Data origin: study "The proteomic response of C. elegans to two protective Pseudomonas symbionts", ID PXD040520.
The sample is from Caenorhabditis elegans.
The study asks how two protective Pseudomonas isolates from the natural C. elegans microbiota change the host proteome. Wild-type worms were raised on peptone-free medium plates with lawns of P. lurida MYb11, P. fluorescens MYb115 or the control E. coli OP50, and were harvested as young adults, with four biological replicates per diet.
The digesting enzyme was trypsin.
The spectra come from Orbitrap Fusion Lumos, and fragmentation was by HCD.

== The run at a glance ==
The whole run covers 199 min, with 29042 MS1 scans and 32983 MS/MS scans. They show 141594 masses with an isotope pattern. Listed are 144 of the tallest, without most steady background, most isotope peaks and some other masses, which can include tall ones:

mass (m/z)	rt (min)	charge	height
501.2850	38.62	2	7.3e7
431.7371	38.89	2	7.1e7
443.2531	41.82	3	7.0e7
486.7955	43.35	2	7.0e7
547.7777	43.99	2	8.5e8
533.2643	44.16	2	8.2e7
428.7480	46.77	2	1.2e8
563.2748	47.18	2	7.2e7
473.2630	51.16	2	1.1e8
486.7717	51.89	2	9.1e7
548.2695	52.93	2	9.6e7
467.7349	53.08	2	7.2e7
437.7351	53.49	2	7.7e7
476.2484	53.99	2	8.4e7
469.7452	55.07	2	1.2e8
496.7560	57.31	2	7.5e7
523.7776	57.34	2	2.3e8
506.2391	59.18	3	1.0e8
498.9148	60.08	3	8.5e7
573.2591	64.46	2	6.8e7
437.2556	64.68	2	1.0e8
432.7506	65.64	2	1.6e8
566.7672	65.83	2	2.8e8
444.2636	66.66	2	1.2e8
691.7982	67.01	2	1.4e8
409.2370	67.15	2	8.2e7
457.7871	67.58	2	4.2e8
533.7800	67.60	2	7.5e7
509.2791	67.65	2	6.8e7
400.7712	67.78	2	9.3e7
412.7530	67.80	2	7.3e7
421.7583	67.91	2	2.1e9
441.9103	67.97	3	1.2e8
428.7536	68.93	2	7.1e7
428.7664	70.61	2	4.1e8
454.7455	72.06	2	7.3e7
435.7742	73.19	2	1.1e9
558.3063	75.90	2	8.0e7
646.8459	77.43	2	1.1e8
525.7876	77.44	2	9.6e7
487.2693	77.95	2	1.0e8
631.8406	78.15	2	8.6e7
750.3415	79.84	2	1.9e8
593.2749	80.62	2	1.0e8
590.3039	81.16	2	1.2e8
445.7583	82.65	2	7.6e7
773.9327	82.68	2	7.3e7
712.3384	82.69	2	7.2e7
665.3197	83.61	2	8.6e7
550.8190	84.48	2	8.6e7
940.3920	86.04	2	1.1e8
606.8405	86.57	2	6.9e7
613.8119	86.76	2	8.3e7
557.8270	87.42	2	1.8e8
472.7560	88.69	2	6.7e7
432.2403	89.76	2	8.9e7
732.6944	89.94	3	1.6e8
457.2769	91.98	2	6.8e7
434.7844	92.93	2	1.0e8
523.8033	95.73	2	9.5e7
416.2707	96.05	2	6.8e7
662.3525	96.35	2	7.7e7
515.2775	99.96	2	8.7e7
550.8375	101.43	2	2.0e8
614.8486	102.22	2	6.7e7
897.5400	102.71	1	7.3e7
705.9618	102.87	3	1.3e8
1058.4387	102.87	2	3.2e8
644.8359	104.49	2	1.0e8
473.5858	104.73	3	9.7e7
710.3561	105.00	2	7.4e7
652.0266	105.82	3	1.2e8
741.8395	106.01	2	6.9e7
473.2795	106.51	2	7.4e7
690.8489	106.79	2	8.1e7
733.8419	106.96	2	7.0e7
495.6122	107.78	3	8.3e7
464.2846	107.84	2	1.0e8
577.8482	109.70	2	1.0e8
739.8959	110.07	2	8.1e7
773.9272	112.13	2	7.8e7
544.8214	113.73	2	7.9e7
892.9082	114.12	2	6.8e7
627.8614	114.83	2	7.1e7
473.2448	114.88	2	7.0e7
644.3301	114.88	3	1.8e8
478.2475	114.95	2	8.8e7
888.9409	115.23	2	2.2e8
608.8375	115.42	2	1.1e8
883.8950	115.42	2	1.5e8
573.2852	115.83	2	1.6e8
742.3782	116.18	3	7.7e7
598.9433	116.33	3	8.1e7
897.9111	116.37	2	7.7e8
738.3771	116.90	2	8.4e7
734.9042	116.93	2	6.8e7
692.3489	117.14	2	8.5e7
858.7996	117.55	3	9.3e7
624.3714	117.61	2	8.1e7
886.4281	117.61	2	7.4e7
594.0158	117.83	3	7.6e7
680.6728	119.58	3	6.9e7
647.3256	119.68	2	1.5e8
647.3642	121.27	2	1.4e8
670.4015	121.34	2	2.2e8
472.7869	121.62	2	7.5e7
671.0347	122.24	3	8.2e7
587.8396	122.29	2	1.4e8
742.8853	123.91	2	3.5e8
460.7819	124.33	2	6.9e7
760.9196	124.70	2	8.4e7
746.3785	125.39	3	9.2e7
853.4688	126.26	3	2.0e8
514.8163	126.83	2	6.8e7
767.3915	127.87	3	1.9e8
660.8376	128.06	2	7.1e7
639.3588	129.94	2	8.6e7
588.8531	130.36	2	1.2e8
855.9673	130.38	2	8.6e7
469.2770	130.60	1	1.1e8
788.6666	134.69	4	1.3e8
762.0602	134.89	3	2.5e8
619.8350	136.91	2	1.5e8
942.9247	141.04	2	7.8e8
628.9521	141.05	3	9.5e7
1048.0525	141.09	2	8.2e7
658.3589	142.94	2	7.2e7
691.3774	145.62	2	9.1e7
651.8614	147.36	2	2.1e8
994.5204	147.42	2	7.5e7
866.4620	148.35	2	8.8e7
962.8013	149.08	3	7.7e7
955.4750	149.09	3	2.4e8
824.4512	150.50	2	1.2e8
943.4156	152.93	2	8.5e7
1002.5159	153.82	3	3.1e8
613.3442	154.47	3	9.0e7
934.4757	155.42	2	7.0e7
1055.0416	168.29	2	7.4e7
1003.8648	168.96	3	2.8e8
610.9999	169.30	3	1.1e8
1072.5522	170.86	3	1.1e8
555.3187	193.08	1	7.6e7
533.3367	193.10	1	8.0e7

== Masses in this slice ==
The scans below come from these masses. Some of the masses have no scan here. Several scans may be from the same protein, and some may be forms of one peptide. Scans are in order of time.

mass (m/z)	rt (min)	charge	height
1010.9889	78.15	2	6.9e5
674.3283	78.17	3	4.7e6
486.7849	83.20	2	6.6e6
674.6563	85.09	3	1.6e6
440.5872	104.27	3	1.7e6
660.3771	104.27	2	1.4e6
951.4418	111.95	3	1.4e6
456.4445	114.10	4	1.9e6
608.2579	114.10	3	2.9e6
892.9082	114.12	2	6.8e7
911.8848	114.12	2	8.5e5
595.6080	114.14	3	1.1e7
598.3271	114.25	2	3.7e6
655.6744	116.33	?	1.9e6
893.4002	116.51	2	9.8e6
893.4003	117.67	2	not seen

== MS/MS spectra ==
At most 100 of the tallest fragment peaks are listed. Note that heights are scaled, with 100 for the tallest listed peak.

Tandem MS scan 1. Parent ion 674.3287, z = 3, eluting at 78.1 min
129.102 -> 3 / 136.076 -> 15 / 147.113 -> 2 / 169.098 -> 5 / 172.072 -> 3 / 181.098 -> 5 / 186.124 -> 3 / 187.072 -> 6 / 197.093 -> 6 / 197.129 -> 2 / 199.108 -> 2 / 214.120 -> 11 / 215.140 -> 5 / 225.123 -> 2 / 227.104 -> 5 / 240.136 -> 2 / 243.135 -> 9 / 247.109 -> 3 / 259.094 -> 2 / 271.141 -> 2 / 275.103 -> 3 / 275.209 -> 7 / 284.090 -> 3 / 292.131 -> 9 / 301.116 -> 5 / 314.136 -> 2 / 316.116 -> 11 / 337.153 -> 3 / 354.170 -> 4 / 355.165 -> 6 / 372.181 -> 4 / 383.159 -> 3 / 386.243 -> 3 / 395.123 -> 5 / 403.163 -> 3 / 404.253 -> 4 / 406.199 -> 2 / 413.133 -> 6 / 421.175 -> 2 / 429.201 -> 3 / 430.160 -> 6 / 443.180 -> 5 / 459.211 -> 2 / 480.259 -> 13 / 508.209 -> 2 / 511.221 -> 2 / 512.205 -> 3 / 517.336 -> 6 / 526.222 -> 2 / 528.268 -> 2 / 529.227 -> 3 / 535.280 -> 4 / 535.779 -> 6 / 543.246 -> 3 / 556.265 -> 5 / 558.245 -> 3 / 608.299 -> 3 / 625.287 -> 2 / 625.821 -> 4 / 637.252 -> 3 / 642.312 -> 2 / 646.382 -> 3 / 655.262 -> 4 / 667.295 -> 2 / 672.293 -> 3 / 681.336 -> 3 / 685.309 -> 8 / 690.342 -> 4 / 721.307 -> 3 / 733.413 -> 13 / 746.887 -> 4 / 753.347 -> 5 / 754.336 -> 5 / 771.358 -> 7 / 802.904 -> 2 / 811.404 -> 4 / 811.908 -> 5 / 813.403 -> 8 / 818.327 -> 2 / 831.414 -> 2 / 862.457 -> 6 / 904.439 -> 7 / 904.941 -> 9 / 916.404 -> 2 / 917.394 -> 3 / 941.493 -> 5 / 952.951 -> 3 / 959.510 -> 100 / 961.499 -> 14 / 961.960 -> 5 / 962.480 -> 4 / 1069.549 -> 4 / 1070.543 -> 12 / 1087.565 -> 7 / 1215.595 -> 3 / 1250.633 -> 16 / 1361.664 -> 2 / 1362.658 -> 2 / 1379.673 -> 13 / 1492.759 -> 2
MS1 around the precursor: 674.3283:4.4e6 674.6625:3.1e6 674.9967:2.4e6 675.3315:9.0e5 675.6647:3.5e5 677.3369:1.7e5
Suggested sequence: VNGEEIEYQPESEIEKK
Confidence: 99%
Source protein: Vitellogenin-6 (vit-6, P18948)
Fragment assignments:
959.510  y8
1250.633  y10
136.076  immonium Y
733.413  y6
480.259  y8^2
1379.673  y11
1070.543  y9-NH3
316.116  int GEE
214.120  b2
904.941  y15^2+i
243.135  int EI
292.131  int YQ
685.309  int PESEIE
275.209  y2
904.439  y15^2
771.358  b7
1087.565  y9
535.779  y9-NH3^2
430.160  int NGEE
355.165  int QPE
187.072  int GE
197.093  b2-NH3
862.457  y7
517.336  y4
301.116  int NGE
443.180  int PESE
754.336  b7-NH3
941.493  y8-H2O
811.908  y13^2+i
556.265  int PESEI
215.140  int EI-CO
753.347  b7-H2O
227.104  int PE
690.342  y11^2
746.887  y12^2
372.181  int EEI
811.404  y13^2
625.821  y10^2
354.170  int EEI-H2O
404.253  y3
535.280  y9-H2O^2
1069.549  y9-H2O
429.201  int GEEI
186.124  a2
529.227  b5
383.159  b4-NH3
512.205  b5-NH3
386.243  y3-H2O
952.951  y16-NH3^2
646.382  y5
129.102  y1-H2O
172.072  int NG
681.336  y11-H2O^2
337.153  int QPE-H2O
403.163  int EYQ-H2O
917.394  b8-NH3
271.141  b3
625.287  b6-NH3
511.221  b5-H2O
1492.759  y12
147.113  y1
642.312  b6
1362.658  y11-NH3
421.175  int EYQ
225.123  int EI-H2O
199.108  int PE-CO
259.094  int EE
406.199  int IEY
459.211  int ESEI
916.404  b8-H2O
1361.664  y11-H2O
314.136  int PES

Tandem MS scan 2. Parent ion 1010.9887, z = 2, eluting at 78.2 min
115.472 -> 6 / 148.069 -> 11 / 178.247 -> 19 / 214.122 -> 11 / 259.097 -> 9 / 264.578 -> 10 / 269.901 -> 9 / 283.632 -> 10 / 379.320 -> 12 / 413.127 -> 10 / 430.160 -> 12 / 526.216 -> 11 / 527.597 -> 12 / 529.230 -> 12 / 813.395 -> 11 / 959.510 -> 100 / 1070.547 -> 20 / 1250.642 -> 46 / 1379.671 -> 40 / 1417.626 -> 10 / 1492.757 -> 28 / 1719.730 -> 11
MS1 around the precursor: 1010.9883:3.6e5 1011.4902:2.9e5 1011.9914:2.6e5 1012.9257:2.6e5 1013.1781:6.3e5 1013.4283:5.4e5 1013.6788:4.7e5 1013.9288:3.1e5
The same neutral mass as scan 1, in a different charge state and at about the same time. Recurring here: scan 1's b2, b5, y8, y10, y11 and y12.
Suggested sequence: VNGEEIEYQPESEIEKK
Confidence: 90%
Source protein: Vitellogenin-6 (vit-6, P18948)
Fragment assignments:
959.510  y8
1250.642  y10
1379.671  y11
1492.757  y12
1070.547  y9-NH3
529.230  b5
430.160  int NGEE
214.122  b2
259.097  int EE

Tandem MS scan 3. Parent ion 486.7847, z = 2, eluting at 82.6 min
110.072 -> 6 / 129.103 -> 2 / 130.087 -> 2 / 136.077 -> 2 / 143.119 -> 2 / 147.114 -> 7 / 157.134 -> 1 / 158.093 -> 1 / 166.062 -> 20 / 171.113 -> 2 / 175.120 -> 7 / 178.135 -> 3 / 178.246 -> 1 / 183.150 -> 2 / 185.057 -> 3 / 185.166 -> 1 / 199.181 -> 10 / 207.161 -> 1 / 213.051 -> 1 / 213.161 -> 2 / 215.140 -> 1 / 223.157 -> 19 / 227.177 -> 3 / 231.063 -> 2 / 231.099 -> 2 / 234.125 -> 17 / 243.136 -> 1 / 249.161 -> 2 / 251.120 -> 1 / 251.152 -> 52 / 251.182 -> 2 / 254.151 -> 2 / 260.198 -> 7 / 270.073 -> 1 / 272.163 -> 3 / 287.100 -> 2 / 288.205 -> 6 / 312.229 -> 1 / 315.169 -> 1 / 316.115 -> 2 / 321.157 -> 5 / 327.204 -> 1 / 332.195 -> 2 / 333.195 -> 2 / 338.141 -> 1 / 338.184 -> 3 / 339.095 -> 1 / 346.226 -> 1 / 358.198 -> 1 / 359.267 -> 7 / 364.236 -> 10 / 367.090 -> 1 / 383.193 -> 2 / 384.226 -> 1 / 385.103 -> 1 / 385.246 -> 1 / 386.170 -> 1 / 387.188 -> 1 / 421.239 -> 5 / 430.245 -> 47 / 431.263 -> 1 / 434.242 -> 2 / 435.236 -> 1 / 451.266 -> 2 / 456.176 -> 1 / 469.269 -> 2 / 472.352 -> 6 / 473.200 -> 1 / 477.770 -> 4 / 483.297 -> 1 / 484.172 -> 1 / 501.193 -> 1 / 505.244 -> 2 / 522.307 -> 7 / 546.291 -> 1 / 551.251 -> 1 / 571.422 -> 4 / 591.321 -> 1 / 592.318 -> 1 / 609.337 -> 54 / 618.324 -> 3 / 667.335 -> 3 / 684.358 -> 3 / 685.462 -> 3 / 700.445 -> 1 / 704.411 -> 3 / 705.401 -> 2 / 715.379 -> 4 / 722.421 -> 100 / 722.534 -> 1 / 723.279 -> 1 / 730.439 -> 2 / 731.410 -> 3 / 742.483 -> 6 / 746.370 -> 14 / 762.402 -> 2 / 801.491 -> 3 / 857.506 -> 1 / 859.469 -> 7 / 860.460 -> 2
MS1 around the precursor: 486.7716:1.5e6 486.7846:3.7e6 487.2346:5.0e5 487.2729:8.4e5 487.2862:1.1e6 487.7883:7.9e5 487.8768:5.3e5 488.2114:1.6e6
Suggested sequence: IHLSALYR
Confidence: 99%
Source protein: Vitellogenin-6 (vit-6, P18948)
Fragment assignments:
722.421  y6
609.337  y5
251.152  b2
430.245  y7^2
223.157  a2
364.236  b3
175.120  y1
522.307  b5
110.072  immonium H
321.157  y2-NH3
421.239  y7-H2O^2
704.411  y6-H2O
338.184  y2
272.163  int LSA
705.401  y6-NH3
451.266  b4
254.151  int LSA-H2O
136.077  immonium Y
434.242  y3-NH3
158.093  y1-NH3
592.318  y5-NH3
346.226  b3-H2O
385.246  int LSAL

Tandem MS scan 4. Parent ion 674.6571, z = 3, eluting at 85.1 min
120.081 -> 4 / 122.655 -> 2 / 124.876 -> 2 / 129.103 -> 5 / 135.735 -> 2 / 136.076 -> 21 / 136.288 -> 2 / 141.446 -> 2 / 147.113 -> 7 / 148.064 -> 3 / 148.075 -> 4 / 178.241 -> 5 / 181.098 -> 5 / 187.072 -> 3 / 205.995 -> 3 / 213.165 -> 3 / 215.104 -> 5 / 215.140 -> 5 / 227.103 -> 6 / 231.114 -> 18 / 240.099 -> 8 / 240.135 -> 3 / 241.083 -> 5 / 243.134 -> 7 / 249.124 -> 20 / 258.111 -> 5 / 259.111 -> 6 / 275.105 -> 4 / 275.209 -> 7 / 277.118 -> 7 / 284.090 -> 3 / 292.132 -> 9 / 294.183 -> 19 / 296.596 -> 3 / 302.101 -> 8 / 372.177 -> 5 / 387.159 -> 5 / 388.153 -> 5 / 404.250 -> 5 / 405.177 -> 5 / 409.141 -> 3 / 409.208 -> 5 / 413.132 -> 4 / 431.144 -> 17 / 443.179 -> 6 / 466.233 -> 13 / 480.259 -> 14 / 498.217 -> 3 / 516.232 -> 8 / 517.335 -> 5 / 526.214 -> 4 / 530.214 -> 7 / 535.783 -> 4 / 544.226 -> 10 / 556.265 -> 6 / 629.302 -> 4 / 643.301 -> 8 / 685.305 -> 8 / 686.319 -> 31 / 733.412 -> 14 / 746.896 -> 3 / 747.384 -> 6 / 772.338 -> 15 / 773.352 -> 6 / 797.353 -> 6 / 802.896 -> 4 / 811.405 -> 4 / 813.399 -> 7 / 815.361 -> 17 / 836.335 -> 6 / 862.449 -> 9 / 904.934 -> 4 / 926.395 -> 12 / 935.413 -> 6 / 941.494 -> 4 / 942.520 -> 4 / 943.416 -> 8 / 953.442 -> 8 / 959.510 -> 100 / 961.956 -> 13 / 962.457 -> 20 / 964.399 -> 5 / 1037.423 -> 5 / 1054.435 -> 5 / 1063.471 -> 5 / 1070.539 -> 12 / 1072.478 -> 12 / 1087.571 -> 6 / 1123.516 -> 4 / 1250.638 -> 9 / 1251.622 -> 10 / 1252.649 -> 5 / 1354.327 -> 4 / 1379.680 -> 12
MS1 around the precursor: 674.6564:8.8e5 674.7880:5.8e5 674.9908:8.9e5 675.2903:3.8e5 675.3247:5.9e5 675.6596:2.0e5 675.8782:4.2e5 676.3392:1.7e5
Relative to scan 1, this peptide measures about 0.99 Da heavier. Recurring here: that scan's y7, y8, y8^2, y9, y10, y11, y12^2 and y13^2. Moved by the same mass: that scan's b2 to 215.104, b5 to 530.214, b6 to 643.301, b7 to 772.338.
Suggested sequence: VN[+0.9840]GEEIEYQPESEIEKK
Confidence: 98%
Source protein: Vitellogenin-6 (vit-6, P18948)
Fragment assignments:
959.510  y8
136.076  immonium Y
962.457  y16^2+i
431.144  int N[+0.9840]GEE
772.338  b7
733.412  y6
480.259  y8^2
961.956  y16^2
1070.539  y9-NH3
1379.680  y11
1250.638  y10
862.449  y7
685.305  int PESEIE
643.301  b6
953.442  y16-NH3^2
302.101  int N[+0.9840]GE
275.209  y2
530.214  b5
147.113  y1
935.413  b8
443.179  int PESE
1087.571  y9
556.265  int PESEI
215.104  b2
517.335  y4
129.103  y1-H2O
372.177  int EEI
404.250  y3
1063.471  b9
811.405  y13^2
802.896  y13-NH3^2
941.494  y8-H2O
535.783  y9-NH3^2
746.896  y12^2
284.090  int N[+0.9840]GE-H2O

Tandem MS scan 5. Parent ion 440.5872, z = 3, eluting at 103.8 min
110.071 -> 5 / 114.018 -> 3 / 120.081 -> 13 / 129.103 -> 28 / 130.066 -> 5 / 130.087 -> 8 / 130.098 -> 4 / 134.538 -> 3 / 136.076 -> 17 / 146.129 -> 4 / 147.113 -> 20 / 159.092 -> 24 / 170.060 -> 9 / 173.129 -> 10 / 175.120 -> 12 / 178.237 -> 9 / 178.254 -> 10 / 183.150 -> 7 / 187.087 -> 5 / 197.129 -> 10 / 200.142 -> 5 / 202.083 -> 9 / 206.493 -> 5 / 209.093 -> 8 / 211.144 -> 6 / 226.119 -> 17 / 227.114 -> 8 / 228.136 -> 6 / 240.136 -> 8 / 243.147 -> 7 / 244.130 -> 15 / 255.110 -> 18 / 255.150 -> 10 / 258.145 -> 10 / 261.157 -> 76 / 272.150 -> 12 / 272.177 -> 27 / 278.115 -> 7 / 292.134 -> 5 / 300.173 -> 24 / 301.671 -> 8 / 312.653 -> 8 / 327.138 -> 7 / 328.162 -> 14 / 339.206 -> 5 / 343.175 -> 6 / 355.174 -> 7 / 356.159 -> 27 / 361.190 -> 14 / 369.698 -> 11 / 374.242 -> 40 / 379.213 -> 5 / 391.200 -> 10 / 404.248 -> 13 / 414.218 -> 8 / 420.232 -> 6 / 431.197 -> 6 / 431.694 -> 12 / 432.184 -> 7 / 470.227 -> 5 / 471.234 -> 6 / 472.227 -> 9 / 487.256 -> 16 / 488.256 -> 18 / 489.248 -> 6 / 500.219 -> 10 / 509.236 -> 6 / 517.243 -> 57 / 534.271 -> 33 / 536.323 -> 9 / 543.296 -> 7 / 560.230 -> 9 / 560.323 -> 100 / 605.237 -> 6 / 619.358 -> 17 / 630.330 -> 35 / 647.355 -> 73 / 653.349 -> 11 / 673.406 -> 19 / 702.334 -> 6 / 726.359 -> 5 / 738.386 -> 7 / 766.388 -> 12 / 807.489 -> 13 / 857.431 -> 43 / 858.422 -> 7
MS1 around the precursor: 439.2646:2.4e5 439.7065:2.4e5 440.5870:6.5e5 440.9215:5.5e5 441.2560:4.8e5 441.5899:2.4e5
Suggested sequence: KQYNIIWLNK
Confidence: 99%
Source protein: Vitellogenin-6 (vit-6, P18948)
Fragment assignments:
560.323  y4
261.157  y2
647.355  b5
517.243  b4-NH3
374.242  y3
630.330  b5-NH3
534.271  b4
129.103  y1-H2O
272.177  int IW-CO
300.173  int IW
159.092  immonium W
147.113  y1
673.406  y5
136.076  immonium Y
619.358  a5
244.130  y2-NH3
120.081  b2-H2O^2
272.150  y4-NH3^2
391.200  int YNI
130.087  y1-NH3
240.136  b2-NH3
414.218  int WLN
278.115  int YN
243.147  y2-H2O
543.296  y4-NH3
228.136  int NI
200.142  int NI-CO

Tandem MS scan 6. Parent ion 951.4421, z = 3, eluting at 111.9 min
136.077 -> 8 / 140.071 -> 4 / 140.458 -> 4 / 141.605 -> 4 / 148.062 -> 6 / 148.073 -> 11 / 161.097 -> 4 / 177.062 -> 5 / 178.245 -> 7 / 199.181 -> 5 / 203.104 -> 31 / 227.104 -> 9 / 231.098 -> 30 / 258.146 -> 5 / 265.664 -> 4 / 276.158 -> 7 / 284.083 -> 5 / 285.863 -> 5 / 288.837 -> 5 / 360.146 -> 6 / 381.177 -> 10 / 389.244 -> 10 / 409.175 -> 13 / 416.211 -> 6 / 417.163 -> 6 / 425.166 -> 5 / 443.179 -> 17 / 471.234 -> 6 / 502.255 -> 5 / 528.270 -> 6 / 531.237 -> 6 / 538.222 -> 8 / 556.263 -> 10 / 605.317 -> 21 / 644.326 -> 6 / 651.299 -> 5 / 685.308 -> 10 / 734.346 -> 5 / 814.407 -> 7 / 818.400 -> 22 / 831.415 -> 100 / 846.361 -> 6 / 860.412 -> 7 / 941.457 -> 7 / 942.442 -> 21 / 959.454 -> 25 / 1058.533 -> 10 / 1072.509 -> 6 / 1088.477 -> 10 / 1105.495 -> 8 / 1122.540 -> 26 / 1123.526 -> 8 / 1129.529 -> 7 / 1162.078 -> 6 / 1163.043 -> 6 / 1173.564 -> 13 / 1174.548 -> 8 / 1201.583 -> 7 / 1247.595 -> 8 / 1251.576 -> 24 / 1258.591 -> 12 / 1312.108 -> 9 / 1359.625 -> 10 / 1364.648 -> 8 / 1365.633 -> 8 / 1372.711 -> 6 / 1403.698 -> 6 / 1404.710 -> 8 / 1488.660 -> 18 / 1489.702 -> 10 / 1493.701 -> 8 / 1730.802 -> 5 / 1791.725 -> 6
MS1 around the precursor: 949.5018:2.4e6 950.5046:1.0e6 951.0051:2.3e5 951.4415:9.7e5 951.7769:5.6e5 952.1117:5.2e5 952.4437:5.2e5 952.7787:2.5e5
Suggested sequence: TEEGLIC[+57.0215]RVN[+0.9840]GEEIEYQPESEIEK
Confidence: 99%
Source protein: Vitellogenin-6 (vit-6, P18948)
Fragment assignments:
831.415  y7
203.104  a2
231.098  b2
1122.540  y9
959.454  b8
1251.576  y10
605.317  y5
942.442  b8-NH3
1488.660  b13
443.179  int PESE
1173.564  b10
389.244  y3
685.308  int PESEIE
556.263  int PESEI
1058.533  b9
1359.625  b12
227.104  int PE
136.077  immonium Y
1364.648  y11
1493.701  y12
1105.495  y18^2
941.457  b8-H2O
276.158  y2
417.163  b4
471.234  b8-H2O^2
531.237  int C[+57.0215]RVN[+0.9840]
416.211  y7^2
360.146  b3
1730.802  b15
734.346  y6
258.146  y2-H2O

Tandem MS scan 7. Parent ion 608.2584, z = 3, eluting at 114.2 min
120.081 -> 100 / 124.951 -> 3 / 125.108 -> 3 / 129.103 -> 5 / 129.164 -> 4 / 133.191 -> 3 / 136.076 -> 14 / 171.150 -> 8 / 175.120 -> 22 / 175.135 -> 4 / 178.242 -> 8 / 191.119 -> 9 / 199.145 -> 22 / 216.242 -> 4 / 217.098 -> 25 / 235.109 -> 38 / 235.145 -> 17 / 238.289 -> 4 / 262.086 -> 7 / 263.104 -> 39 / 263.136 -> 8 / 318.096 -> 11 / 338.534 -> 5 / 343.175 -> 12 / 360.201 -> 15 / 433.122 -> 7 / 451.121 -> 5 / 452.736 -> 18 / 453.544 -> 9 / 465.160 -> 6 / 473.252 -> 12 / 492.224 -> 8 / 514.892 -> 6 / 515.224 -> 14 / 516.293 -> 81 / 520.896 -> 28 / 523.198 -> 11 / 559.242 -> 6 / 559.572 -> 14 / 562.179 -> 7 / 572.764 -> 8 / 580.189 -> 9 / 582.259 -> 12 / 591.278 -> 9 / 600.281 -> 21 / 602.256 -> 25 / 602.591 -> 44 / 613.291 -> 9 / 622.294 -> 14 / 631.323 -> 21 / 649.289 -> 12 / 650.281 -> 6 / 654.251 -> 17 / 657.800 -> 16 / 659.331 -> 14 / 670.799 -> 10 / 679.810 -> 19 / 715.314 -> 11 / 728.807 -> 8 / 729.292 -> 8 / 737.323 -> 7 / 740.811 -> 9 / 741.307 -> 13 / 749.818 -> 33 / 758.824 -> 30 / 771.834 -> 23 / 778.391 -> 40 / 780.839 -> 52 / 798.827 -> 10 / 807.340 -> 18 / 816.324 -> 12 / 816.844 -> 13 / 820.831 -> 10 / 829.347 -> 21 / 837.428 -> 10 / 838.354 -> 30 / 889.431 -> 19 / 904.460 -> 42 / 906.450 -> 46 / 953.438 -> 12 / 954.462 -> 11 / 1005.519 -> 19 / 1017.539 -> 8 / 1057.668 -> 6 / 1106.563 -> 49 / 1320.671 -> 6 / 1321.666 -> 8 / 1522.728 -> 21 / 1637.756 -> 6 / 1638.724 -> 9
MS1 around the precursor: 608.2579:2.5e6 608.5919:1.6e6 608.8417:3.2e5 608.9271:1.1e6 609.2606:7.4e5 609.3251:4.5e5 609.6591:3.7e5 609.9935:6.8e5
Suggested sequence: unassigned

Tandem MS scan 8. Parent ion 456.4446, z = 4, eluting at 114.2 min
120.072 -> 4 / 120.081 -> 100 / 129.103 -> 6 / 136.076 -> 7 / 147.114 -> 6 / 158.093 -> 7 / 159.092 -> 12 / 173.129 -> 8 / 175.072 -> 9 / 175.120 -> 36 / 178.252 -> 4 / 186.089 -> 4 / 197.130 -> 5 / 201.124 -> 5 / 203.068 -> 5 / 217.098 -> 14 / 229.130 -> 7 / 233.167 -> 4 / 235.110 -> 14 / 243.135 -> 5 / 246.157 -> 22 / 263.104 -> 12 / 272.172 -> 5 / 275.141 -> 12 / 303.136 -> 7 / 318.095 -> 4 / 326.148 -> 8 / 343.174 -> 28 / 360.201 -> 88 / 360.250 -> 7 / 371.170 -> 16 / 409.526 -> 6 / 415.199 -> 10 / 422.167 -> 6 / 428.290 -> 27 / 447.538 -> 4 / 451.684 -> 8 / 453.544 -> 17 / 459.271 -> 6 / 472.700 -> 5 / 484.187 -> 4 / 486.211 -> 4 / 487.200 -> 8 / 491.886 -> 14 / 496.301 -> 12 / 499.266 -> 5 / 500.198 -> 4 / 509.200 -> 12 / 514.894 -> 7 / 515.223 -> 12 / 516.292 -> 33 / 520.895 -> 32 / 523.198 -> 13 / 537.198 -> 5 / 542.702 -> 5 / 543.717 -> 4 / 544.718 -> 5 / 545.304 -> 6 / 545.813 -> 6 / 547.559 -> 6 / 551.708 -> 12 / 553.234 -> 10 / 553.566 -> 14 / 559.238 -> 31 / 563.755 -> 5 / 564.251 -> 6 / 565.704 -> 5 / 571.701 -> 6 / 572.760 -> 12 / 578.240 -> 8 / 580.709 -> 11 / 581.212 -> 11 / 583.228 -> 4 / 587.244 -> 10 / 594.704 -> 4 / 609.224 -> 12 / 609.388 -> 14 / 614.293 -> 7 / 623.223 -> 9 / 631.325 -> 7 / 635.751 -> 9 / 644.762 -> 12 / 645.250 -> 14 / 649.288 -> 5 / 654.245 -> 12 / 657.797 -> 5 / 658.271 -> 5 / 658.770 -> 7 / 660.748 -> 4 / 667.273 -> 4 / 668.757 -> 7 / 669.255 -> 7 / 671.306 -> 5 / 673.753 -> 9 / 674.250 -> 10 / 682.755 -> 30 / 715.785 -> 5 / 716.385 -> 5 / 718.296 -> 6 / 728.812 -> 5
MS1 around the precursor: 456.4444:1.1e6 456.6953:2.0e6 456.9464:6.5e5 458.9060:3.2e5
Suggested sequence: FDSDDVTVQFDGVNAR, carrying a calcium ion in place of two protons (+37.947 Da) at an undetermined site
Confidence: 90%
Source protein: Vitellogenin-6 (vit-6, P18948)
Fragment assignments:
120.081  immonium F
360.201  y3
175.120  y1
516.292  y5
343.174  y3-NH3
246.157  y2
235.110  a2
263.104  b2
572.760  y10^2
158.093  y1-NH3
229.130  y2-NH3
459.271  y4
564.251  y10-NH3^2
472.700  y8^2
563.755  y10-H2O^2
728.812  y13-NH3^2
499.266  y5-NH3
318.095  int DSD

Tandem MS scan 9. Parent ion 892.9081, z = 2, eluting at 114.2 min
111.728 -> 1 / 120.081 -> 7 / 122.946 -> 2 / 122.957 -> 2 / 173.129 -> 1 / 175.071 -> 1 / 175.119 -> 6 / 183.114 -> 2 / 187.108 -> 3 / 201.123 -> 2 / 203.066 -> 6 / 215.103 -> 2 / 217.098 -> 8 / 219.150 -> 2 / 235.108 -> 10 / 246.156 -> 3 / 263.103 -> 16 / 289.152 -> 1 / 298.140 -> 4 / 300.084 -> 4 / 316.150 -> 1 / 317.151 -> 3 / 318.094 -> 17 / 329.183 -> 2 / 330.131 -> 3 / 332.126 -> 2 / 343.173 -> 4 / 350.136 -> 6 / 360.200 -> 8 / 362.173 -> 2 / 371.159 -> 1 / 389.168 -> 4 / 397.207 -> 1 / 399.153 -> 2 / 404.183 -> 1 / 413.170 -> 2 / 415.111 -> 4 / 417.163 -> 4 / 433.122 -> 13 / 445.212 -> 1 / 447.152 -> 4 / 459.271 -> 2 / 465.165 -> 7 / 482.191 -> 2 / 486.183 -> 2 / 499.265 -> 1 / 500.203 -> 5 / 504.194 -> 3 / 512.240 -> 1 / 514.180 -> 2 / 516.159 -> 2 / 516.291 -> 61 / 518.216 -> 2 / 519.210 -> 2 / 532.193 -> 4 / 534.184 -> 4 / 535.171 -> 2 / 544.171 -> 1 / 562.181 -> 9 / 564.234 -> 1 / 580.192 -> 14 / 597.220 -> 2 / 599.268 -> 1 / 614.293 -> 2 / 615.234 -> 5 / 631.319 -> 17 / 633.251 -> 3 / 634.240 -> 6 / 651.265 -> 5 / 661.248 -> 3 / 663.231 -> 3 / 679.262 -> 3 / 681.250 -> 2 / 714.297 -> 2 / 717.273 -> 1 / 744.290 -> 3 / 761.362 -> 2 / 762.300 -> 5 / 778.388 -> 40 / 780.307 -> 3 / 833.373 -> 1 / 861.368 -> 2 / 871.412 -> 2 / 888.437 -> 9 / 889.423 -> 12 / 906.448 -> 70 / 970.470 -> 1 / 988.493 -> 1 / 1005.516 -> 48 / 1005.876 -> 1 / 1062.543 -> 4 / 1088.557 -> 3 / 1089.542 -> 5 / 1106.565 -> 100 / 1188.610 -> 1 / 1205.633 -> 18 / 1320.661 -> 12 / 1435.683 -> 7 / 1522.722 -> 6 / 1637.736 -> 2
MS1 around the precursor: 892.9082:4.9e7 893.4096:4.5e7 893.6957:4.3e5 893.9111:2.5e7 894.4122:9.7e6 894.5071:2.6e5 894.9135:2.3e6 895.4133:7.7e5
Compared with scan 8, the neutral mass is about 37.95 Da lighter. Shared peaks include that scan's b2, y1, y2, y3, y4 and y5.
Suggested sequence: FDSDDVTVQFDGVNAR
Confidence: 99%
Source protein: Vitellogenin-6 (vit-6, P18948)
Fragment assignments:
1106.565  y10
906.448  y8
516.291  y5
1005.516  y9
778.388  y7
1205.633  y11
318.094  int DSD
631.319  y6
263.103  b2
580.192  b5
433.122  int DSDD
889.423  y8-NH3
1320.661  y12
235.108  a2
562.181  b5-H2O
888.437  y8-H2O
360.200  y3
120.081  immonium F
465.165  b4
1435.683  y13
1522.722  y14
350.136  b3
175.119  y1
203.066  int DS
762.300  b7-H2O
1089.542  y10-NH3
651.265  a6
447.152  b4-H2O
343.173  y3-NH3
300.084  int DSD-H2O
417.163  int SDDV
298.140  int DVT-H2O
246.156  y2
1088.557  y10-H2O
330.131  int DDV
679.262  b6
780.307  b7
661.248  b6-H2O
187.108  int DV-CO
332.126  b3-H2O
861.368  b8-H2O
459.271  y4
201.123  int VT
215.103  int DV
761.362  y7-NH3
614.293  y6-NH3
329.183  int TVQ
1637.736  y15
183.114  int VT-H2O
173.129  int VT-CO
1188.610  y11-NH3
445.212  y8-NH3^2
499.265  y5-NH3
316.150  int DVT
988.493  y9-NH3
175.071  int DS-CO

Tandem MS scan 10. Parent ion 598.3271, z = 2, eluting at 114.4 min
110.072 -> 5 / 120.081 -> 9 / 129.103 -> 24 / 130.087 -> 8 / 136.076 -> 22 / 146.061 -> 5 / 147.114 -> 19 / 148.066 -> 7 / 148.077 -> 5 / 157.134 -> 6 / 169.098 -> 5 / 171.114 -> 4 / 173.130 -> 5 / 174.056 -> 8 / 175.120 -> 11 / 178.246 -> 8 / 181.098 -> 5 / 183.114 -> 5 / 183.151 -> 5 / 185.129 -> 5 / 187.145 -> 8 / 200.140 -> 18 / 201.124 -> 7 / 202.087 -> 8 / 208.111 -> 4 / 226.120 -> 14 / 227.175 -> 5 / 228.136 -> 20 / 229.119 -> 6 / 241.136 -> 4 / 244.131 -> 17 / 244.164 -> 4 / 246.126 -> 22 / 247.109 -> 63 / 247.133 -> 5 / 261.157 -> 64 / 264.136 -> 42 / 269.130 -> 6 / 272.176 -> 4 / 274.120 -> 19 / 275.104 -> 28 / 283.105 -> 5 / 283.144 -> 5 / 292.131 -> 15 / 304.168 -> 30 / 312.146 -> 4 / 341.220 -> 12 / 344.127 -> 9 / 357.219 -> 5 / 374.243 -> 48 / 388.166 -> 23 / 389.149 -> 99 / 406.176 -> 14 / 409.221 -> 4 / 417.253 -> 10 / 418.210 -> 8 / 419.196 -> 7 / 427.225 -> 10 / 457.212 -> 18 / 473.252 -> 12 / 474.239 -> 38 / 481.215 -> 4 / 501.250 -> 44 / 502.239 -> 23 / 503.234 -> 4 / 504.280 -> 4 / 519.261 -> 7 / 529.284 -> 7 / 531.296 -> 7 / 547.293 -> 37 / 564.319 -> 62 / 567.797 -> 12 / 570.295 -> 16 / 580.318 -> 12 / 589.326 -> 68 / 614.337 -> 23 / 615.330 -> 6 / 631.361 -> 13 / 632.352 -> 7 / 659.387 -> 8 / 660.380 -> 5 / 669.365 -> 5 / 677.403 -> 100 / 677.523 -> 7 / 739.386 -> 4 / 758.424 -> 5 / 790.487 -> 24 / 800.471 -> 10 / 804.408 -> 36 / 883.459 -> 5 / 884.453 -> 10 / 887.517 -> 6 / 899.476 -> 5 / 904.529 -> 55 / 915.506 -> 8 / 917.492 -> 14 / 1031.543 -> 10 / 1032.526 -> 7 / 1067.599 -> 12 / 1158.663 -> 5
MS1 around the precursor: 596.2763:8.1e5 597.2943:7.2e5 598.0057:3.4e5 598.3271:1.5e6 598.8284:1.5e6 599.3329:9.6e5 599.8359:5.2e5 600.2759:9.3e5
Relative to scan 5, the neutral mass is about 124.10 Da lighter. Shared peaks include scan 5's y1, y2 and y3.
Suggested sequence: QYNIIW[+3.9949]LNK
Confidence: 90%
Source protein: Vitellogenin-6 (vit-6, P18948)
Fragment assignments:
677.403  y5
389.149  b3-NH3
589.326  parent-H2O^2
261.157  y2
564.319  y4
904.529  y7
374.243  y3
501.250  b4-H2O
264.136  a2
547.293  y4-NH3
804.408  b6-H2O
304.168  int IW[+3.9949]
275.104  b2-NH3
790.487  y6
129.103  y1-H2O
614.337  b5-H2O
388.166  b3-H2O
502.239  b4-NH3
136.076  immonium Y
228.136  int NI
274.120  b2-H2O
147.114  y1
200.140  int NI-CO
244.131  y2-NH3
292.131  b2
406.176  b3
917.492  b7-H2O
1067.599  y8
341.220  int NII
417.253  int IIW[+3.9949]
1031.543  b8-H2O
418.210  int W[+3.9949]LN
130.087  y1-NH3
531.296  int NIIW[+3.9949]
519.261  b4
632.352  b5
1032.526  b8-NH3
660.380  y5-NH3
227.175  int II
357.219  y3-NH3

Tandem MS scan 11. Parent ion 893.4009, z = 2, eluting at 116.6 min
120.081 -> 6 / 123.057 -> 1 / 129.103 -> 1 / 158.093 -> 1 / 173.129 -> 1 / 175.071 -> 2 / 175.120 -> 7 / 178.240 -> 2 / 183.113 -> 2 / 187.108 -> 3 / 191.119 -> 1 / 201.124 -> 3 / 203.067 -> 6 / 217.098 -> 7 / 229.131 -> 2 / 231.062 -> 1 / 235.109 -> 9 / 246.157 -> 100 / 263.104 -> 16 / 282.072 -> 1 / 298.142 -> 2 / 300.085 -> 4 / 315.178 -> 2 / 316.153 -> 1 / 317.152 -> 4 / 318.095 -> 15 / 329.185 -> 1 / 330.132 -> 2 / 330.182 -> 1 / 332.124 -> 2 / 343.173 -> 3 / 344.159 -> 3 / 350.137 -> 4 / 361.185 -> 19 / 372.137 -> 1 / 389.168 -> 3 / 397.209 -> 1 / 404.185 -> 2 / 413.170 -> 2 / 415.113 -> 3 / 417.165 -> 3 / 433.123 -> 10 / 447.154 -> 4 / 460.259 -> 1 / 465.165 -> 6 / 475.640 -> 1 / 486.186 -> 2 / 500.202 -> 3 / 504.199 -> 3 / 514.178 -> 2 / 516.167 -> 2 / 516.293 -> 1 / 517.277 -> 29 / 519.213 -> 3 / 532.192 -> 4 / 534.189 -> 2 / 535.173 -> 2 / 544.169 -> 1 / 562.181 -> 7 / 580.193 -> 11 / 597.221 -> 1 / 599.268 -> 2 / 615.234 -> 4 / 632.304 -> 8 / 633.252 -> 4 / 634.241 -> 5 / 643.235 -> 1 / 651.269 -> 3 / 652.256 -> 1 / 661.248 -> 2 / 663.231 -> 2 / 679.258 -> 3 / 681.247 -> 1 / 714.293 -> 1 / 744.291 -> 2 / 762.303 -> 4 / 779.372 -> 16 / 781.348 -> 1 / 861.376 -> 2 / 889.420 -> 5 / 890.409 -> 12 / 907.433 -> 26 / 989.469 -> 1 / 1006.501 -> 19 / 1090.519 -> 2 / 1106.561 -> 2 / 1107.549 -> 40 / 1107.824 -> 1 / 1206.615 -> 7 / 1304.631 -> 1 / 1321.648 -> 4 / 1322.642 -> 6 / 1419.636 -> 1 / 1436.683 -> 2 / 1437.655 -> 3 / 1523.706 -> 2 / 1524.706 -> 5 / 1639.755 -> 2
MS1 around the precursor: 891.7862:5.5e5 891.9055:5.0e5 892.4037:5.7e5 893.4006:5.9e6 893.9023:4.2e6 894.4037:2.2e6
Compared with scan 9, the neutral mass is about 0.99 Da heavier. Shared peaks include scan 9's b2, b3, b4, b5, b6, y1 and y2. Moved by the same mass: that scan's y3 to 361.185, y4 to 460.259, y5 to 517.277, y6 to 632.304, y7 to 779.372.
Suggested sequence: FDSDDVTVQFDGVN[+0.9840]AR
Confidence: 99%
Source protein: Vitellogenin-6 (vit-6, P18948)
Fragment assignments:
246.157  y2
1107.549  y10
517.277  y5
907.433  y8
1006.501  y9
361.185  y3
263.104  b2
779.372  y7
318.095  int DSD
890.409  y8-NH3
580.193  b5
433.123  int DSDD
235.109  a2
632.304  y6
175.120  y1
1206.615  y11
562.181  b5-H2O
465.165  b4
1322.642  y12+i
120.081  immonium F
203.067  int DS
889.420  y8-H2O
1321.648  y12
762.303  b7-H2O
447.154  b4-H2O
350.137  b3
300.085  int DSD-H2O
651.269  a6
344.159  y3-NH3
417.165  int SDDV
679.258  b6
201.124  int VT
343.173  y3-H2O
298.142  int DVT-H2O
1523.706  y14
1090.519  y10-NH3
332.124  b3-H2O
330.132  int DDV
661.248  b6-H2O
861.376  b8-H2O
183.113  int VT-H2O
229.131  y2-NH3
175.071  int DS-CO
1436.683  y13
316.153  int DVT
460.259  y4
989.469  y9-NH3
329.185  int TVQ
173.129  int VT-CO
231.062  int DD
1419.636  y13-NH3
1304.631  y12-NH3
158.093  y1-NH3

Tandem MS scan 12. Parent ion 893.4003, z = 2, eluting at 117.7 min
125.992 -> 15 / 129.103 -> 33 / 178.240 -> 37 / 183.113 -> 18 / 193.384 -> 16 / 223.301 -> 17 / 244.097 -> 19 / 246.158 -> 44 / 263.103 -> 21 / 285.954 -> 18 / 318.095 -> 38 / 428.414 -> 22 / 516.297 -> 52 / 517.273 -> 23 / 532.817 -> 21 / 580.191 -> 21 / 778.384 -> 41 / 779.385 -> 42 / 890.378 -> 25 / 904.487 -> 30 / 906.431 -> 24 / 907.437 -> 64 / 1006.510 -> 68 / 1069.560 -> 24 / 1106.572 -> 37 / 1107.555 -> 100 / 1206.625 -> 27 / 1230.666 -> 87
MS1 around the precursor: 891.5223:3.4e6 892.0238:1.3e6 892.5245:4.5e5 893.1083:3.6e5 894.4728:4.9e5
Same precursor as scan 11. The peaks in common include that scan's b5, y2, y5, y7, y8, y9, y10 and y11.
Suggested sequence: FDSDDVTVQFDGVN[+0.9840]AR
Confidence: 85%
Also possible: FDSDDVTVQ[+0.9840]FDGVNAR, 5%
The doubt is over which residue is modified.
Source protein: Vitellogenin-6 (vit-6, P18948)
Fragment assignments (top candidate):
1107.555  y10
1006.510  y9
907.437  y8
246.158  y2
779.385  y7
318.095  int DSD
1206.625  y11
517.273  y5
263.103  b2
580.191  b5

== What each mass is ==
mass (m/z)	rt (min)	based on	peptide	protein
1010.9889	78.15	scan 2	VNGEEIEYQPESEIEKK	vit-6
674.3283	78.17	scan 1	VNGEEIEYQPESEIEKK	vit-6
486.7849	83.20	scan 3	IHLSALYR	vit-6
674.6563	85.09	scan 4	VN[+0.9840]GEEIEYQPESEIEKK	vit-6
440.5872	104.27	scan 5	KQYNIIWLNK	vit-6
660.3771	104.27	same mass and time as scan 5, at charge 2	KQYNIIWLNK	vit-6
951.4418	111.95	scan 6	TEEGLIC[+57.0215]RVN[+0.9840]GEEIEYQPESEIEK	vit-6
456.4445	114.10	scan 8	FDSDDVTVQFDGVNAR with a calcium ion in place of two protons (+37.947 Da) (unlocalised)	vit-6
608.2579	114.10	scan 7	no label	-
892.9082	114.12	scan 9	FDSDDVTVQFDGVNAR	vit-6
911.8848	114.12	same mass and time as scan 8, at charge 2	FDSDDVTVQFDGVNAR, carrying a calcium ion in place of two protons (+37.947 Da) at an undetermined site	vit-6
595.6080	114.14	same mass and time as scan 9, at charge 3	FDSDDVTVQFDGVNAR	vit-6
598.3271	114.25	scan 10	QYNIIW[+3.9949]LNK	vit-6
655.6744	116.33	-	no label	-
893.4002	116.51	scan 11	FDSDDVTVQFDGVN[+0.9840]AR	vit-6
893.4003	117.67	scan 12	FDSDDVTVQFDGVN[+0.9840]AR (site uncertain)	vit-6

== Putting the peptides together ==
- Scans 1, 2, 3, 4, 5, 6, 8, 9, 10, 11 and 12: 6 peptides of Vitellogenin-6 (vit-6, P18948). These scans cover residues 1411-1444 and 1449-1472 of its 1651 residues.